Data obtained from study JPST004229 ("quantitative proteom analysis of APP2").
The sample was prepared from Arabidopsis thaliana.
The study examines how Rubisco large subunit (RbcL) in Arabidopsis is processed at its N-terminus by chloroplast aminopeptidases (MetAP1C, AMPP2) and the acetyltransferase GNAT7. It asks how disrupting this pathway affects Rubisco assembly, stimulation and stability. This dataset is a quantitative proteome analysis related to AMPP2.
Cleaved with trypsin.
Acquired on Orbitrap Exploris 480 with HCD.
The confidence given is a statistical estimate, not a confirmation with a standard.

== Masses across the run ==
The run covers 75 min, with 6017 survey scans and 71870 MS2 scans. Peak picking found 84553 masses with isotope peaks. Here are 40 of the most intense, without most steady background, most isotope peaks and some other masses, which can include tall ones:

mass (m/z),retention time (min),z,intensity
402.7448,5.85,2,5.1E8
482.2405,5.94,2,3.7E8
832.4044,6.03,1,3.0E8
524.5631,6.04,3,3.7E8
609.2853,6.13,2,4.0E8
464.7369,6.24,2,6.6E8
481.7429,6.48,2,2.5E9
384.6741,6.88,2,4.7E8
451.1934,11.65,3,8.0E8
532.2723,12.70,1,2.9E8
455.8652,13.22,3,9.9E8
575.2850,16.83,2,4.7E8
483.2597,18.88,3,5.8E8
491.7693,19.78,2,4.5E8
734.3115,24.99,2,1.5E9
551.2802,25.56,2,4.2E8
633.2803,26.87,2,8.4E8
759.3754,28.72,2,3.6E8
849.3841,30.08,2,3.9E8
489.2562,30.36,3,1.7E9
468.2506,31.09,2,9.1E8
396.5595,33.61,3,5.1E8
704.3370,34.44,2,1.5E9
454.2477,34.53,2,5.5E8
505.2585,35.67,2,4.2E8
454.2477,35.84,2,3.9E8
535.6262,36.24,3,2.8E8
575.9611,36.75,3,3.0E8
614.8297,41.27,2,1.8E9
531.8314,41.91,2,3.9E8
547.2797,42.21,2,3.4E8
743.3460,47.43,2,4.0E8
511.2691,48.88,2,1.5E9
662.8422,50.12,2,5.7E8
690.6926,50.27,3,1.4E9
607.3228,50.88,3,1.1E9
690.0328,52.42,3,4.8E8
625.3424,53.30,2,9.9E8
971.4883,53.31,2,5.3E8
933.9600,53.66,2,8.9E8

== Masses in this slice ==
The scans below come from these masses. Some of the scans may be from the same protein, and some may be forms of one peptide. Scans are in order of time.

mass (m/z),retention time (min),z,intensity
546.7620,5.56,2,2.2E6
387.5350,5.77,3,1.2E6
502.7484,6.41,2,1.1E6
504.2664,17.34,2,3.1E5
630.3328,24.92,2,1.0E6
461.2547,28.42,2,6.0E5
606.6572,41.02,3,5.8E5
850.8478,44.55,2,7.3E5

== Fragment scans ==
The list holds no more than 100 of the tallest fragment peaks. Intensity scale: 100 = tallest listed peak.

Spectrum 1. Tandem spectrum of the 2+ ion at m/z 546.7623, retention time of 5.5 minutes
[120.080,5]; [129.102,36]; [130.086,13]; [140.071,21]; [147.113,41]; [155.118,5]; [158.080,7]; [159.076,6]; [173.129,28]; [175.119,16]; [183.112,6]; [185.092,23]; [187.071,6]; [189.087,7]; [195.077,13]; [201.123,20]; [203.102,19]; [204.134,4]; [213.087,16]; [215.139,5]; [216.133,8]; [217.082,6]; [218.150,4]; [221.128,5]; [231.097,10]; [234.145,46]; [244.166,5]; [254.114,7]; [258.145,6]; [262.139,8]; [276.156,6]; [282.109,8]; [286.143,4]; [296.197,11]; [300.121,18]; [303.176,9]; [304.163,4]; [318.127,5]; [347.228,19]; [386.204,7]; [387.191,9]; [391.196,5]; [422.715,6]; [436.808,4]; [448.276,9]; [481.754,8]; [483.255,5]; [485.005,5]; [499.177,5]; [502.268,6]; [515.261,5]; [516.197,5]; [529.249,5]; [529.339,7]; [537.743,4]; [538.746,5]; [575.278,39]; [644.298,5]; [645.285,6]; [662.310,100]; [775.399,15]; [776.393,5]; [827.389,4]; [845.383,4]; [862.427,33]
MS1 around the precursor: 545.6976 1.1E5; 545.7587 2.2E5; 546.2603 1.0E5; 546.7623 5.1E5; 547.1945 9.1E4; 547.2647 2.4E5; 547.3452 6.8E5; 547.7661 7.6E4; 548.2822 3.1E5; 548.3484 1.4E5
Identified fragments: 129.102 y1-H2O | 130.086 y1-NH3 | 147.113 y1 | 173.129 SL-CO internal | 183.112 SL-H2O internal | 189.087 TS internal | 201.123 SL internal | 203.102 a2 | 213.087 b2-H2O | 231.097 b2 | 258.145 y2-H2O | 276.156 y2 | 300.121 b3-H2O | 318.127 b3 | 386.204 y3-H2O | 387.191 y3-NH3 | 422.715 y8-H2O²⁺ | 575.278 b6 | 644.298 y6-H2O | 645.285 y6-NH3 | 662.310 y6 | 775.399 y7 | 862.427 y8
Match: ETSLSGNQEK
Est. probability: 0.99
Other contenders: none

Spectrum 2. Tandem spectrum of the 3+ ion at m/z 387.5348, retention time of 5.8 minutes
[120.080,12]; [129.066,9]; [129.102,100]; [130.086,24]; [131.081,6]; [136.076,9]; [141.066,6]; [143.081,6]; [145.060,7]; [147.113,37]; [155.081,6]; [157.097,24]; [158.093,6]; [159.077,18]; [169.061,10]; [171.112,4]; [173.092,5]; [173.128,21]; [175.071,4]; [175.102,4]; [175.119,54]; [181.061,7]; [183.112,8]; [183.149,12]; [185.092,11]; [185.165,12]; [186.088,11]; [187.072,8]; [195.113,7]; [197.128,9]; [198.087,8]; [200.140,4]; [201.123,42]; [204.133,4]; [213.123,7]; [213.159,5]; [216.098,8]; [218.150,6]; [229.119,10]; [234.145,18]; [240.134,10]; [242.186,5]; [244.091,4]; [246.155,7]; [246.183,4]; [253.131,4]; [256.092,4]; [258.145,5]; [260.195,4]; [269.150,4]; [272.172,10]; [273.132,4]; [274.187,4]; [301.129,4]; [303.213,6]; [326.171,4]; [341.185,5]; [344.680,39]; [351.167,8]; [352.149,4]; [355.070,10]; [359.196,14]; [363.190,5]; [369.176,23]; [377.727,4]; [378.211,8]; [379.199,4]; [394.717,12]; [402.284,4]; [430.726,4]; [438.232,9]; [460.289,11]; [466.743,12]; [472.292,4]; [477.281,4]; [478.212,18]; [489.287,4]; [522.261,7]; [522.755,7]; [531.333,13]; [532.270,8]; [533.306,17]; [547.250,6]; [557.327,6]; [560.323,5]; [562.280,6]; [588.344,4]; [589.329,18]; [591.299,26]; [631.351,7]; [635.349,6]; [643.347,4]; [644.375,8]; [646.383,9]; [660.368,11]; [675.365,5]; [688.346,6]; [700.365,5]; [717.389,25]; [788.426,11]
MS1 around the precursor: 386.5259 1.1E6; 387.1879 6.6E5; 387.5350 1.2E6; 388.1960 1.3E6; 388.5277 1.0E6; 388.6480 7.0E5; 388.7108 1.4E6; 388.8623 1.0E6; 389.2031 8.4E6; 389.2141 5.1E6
Identified fragments: 158.093 y1-NH3 | 175.119 y1 | 198.087 GSA-H2O internal | 201.123 a2 | 216.098 GSA internal | 229.119 b2 | 258.145 a3 | 303.213 y2 | 359.196 y6²⁺ | 394.717 y7²⁺ | 402.284 y3 | 438.232 y8²⁺ | 466.743 y9²⁺ | 522.261 y10-H2O²⁺ | 522.755 y10-NH3²⁺ | 643.347 y5-NH3 | 660.368 y5 | 700.365 y6-NH3 | 717.389 y6 | 788.426 y7
Match: VEGSAGEEVKR
Est. probability: 0.99
Other contenders: none

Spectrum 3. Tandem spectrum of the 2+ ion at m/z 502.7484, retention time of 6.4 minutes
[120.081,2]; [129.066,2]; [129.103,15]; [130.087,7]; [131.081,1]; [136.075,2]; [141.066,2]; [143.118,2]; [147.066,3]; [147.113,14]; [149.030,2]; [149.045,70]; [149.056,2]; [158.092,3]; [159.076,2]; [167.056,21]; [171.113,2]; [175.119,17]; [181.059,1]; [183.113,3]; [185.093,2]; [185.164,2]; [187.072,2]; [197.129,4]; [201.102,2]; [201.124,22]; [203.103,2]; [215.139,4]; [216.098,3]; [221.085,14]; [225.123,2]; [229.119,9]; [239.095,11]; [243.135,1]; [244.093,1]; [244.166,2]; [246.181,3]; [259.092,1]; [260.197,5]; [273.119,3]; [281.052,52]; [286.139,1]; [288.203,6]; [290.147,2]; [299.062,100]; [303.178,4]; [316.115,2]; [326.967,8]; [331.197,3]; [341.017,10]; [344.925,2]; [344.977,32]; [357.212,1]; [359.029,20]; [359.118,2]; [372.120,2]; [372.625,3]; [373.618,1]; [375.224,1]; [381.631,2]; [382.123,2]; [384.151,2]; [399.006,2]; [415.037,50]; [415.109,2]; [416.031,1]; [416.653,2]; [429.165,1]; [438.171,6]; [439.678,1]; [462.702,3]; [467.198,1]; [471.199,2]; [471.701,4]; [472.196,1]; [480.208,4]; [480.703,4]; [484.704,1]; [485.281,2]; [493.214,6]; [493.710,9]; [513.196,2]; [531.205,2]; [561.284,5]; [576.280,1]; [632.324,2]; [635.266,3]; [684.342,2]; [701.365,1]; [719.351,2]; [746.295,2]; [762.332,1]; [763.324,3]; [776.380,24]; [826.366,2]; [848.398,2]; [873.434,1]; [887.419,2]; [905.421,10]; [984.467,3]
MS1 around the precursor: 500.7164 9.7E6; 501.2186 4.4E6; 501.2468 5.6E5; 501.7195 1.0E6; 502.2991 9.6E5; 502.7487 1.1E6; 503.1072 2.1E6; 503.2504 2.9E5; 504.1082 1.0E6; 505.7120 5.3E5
Against scan 2, the neutral mass is about 156.10 Da lighter. Recurring here: scan 2's b2. Shifted by that mass: that scan's y2 to 147.113 (y1 here), y3 to 246.181 (y2 here), y6 to 561.284 (y5 here), y7 to 632.324 (y6 here).
Identified fragments: 129.103 y1-H2O | 130.087 y1-NH3 | 147.113 y1 | 201.124 a2 | 229.119 b2 | 246.181 y2 | 286.139 b3 | 357.212 y3-H2O | 375.224 y3 | 561.284 y5 | 632.324 y6 | 719.351 y7 | 776.380 y8 | 887.419 y9-H2O | 905.421 y9
Match: VEGSAGEEVK
Est. probability: 0.90
Other contenders: none

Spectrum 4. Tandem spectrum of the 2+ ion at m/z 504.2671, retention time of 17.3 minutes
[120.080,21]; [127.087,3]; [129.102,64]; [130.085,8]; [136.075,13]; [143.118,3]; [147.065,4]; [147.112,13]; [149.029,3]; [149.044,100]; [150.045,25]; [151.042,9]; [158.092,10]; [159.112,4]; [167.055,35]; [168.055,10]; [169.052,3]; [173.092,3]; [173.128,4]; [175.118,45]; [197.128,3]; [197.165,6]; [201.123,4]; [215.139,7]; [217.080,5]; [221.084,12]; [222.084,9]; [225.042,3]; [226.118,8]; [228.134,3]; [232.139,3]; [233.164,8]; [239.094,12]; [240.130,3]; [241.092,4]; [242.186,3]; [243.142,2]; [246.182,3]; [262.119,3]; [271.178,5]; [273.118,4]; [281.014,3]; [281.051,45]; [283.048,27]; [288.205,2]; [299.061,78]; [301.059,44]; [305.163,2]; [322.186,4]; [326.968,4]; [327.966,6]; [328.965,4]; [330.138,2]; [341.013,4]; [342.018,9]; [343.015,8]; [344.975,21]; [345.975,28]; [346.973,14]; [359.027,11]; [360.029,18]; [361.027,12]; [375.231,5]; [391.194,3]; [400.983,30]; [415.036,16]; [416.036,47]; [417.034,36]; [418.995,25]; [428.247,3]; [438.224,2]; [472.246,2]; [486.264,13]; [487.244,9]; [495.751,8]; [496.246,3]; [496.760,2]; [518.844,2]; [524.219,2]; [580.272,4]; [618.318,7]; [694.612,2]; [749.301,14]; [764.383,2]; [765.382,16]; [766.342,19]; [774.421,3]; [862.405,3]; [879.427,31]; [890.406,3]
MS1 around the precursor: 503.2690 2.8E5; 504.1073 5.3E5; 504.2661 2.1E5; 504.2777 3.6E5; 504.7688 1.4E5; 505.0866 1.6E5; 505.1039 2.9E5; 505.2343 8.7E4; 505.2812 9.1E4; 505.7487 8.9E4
Identified fragments: 120.080 immonium F | 158.092 y1-NH3 | 175.118 y1 | 226.118 b2-NH3 | 243.142 b2 | 273.118 y2-NH3 | 391.194 y3 | 486.264 y4-H2O | 487.244 y4-NH3 | 495.751 prec-NH3²⁺ | 618.318 y5 | 765.382 y6 | 862.405 y7-NH3 | 879.427 y7
Match: KNFNITDR
Est. probability: 0.95
Other contenders: none

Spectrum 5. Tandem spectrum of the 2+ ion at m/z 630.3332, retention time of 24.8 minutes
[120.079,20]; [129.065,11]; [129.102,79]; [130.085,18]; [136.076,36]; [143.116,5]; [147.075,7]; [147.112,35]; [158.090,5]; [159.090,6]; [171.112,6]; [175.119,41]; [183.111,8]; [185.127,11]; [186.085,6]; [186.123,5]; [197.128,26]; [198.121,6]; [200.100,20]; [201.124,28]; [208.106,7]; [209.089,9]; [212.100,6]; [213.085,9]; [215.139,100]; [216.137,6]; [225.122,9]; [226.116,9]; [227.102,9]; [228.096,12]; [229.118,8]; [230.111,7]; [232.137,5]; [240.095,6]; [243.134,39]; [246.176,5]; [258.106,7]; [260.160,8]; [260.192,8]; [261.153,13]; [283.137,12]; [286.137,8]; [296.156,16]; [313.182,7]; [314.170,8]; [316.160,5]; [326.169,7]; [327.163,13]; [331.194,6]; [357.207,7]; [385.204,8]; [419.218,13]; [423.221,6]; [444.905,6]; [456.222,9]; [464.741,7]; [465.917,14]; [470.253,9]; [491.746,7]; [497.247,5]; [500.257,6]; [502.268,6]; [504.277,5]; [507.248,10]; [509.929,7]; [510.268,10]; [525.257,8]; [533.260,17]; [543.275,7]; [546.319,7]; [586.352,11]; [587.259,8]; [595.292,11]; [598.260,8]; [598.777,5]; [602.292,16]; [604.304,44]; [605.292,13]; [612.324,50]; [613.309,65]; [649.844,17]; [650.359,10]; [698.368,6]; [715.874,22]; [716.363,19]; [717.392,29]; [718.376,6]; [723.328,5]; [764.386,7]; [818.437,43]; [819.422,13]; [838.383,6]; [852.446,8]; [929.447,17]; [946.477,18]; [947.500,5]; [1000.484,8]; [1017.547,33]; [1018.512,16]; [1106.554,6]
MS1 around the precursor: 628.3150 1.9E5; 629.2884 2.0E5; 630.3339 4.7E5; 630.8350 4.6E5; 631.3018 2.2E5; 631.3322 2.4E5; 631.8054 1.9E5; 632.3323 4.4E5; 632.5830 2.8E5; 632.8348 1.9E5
Identified fragments: 129.102 y1-H2O | 130.085 y1-NH3 | 147.112 y1 | 215.139 a2 | 225.122 b2-H2O | 243.134 b2 | 261.153 y2 | 296.156 b3-H2O | 314.170 b3 | 419.218 y4 | 464.741 y9-H2O²⁺ | 500.257 y10-H2O²⁺ | 525.257 b5-H2O | 533.260 y5 | 543.275 b5 | 604.304 y6 | 717.392 y7 | 818.437 y8 | 946.477 y9 | 1017.547 y10
Match: EIAQTIANSANK
Est. probability: 0.99
Other contenders: none

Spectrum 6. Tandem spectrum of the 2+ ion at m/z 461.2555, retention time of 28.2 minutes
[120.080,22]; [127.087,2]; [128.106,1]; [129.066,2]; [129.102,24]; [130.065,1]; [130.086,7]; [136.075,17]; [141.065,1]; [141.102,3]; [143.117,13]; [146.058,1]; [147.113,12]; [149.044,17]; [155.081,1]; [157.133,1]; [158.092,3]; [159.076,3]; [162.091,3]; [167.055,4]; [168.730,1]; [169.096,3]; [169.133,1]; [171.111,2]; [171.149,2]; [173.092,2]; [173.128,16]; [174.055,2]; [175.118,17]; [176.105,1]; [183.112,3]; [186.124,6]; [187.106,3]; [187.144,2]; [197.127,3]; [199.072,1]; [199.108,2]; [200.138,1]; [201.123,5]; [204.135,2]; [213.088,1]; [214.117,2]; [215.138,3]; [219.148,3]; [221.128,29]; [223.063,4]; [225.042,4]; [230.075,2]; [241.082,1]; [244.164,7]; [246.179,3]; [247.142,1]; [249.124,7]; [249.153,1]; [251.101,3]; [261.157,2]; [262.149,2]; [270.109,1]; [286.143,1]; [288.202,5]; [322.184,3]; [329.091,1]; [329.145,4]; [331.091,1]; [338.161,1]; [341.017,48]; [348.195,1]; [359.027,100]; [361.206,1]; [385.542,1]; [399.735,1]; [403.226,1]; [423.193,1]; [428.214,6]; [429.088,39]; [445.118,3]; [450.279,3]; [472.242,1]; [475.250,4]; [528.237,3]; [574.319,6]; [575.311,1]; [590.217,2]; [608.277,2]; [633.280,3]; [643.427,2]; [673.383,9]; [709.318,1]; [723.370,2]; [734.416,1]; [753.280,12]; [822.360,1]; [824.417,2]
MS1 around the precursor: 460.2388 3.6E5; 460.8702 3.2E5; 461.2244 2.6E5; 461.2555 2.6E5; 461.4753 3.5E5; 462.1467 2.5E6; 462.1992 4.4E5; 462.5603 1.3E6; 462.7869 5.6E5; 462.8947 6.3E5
Identified fragments: 120.080 immonium F | 129.102 y1-H2O | 130.086 y1-NH3 | 147.113 y1 | 221.128 a2 | 246.179 y2 | 249.124 b2 | 348.195 b3 | 361.206 y3 | 475.250 y4 | 574.319 y5 | 673.383 y6
Match: TFVVNDVK
Est. probability: 0.99
Other contenders: none

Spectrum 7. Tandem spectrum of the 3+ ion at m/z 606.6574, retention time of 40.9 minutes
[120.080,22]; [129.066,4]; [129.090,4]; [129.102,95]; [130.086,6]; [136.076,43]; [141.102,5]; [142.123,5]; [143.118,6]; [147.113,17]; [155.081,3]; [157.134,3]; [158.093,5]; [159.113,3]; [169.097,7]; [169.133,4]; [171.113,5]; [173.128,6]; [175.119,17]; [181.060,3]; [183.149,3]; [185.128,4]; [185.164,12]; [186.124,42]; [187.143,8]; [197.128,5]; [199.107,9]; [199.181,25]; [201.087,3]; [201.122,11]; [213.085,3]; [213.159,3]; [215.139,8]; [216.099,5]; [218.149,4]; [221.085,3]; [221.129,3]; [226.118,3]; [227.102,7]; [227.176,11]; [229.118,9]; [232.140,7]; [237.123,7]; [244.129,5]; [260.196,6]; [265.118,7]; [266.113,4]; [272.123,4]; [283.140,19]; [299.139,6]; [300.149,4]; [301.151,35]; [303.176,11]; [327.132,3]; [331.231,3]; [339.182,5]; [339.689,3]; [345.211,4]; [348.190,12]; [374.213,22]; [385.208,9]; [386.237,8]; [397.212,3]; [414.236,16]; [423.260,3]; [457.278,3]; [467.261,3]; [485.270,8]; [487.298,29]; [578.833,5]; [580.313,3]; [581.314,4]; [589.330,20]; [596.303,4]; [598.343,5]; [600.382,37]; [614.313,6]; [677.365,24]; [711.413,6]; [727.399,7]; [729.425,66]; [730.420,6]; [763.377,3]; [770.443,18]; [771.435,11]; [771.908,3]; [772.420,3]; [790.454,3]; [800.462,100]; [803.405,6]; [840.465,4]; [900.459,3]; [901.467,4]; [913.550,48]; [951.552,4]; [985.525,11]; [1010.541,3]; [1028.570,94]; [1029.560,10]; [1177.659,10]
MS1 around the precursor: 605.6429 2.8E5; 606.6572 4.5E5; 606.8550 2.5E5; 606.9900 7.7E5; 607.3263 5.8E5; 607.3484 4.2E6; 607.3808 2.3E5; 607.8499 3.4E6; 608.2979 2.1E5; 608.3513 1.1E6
Identified fragments: 136.076 immonium Y | 158.093 y1-NH3 | 175.119 y1 | 185.164 a2 | 213.159 b2 | 339.182 y5²⁺ | 580.313 y4 | 677.365 y5 | 772.420 y6-H2O | 790.454 y6 | 803.405 y13²⁺ | 900.459 b8 | 901.467 y7-NH3
Match: VLTRPM[+15.9949]ADQLPEIYR
Est. probability: 0.90
Other contenders: none

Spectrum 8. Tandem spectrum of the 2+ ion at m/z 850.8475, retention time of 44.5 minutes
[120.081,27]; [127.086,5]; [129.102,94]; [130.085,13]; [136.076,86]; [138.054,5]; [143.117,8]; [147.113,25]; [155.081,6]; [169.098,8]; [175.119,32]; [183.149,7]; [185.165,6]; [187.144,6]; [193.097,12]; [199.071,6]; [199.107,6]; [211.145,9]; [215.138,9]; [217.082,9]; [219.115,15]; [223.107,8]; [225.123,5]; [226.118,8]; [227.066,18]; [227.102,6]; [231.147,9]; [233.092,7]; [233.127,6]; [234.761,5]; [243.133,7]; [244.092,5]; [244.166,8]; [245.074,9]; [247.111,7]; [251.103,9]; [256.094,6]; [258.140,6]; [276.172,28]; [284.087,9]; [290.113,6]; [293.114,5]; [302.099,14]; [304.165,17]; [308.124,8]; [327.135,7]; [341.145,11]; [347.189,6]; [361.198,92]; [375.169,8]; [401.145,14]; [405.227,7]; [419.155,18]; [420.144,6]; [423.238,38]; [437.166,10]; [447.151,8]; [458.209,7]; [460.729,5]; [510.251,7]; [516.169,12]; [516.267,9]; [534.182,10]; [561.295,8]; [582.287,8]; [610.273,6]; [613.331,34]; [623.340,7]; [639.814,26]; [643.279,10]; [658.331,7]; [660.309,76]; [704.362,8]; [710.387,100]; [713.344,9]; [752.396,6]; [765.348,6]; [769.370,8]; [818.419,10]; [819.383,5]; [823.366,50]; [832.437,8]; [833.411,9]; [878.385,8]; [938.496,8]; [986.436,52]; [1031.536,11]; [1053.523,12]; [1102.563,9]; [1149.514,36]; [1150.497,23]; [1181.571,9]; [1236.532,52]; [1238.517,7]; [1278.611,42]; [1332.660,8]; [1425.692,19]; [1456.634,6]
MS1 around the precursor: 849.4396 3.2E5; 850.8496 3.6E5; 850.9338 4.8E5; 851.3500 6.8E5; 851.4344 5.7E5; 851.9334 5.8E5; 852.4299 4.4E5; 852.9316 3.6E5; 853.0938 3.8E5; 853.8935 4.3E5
Identified fragments: 136.076 immonium Y | 175.119 y1 | 217.082 a2 | 227.066 b2-H2O | 245.074 b2 | 284.087 b3-H2O | 290.113 GYS-H2O internal | 302.099 b3 | 308.124 GYS internal | 361.198 y2 | 447.151 b4-H2O | 534.182 b5-H2O | 643.279 y5-NH3 | 660.309 y5 | 823.366 y6 | 986.436 y7 | 1236.532 y9
Match: EDGYSYYYPSDWR
Est. probability: 0.99
Other contenders: none

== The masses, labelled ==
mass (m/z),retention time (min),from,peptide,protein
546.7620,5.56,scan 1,ETSLSGNQEK,alpha-mannosidase (A0A7G2EPI2)
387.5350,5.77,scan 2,VEGSAGEEVKR,alpha-mannosidase (A0A7G2EPI2)
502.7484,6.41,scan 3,VEGSAGEEVK,alpha-mannosidase (A0A7G2EPI2)
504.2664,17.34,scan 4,KNFNITDR,alpha-mannosidase (A0A7G2EPI2)
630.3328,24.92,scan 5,EIAQTIANSANK,PHB1
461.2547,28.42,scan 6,TFVVNDVK,alpha-mannosidase (A0A7G2EPI2)
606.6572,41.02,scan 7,VLTRPM[+15.9949]ADQLPEIYR,PHB1
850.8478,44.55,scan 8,EDGYSYYYPSDWR,PNSL1

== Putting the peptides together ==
- Scans 1, 2, 3, 4 and 6: 5 peptides of alpha-mannosidase (AT9943_LOCUS12136, A0A7G2EPI2). These scans cover residues 117-124, 141-148, 1285-1294 and 1306-1316 of its 1357 residues.
- Scans 5 and 7: 2 peptides of Prohibitin-1, mitochondrial (PHB1, O49460). These scans cover residues 103-117 and 254-265 of its 288 residues.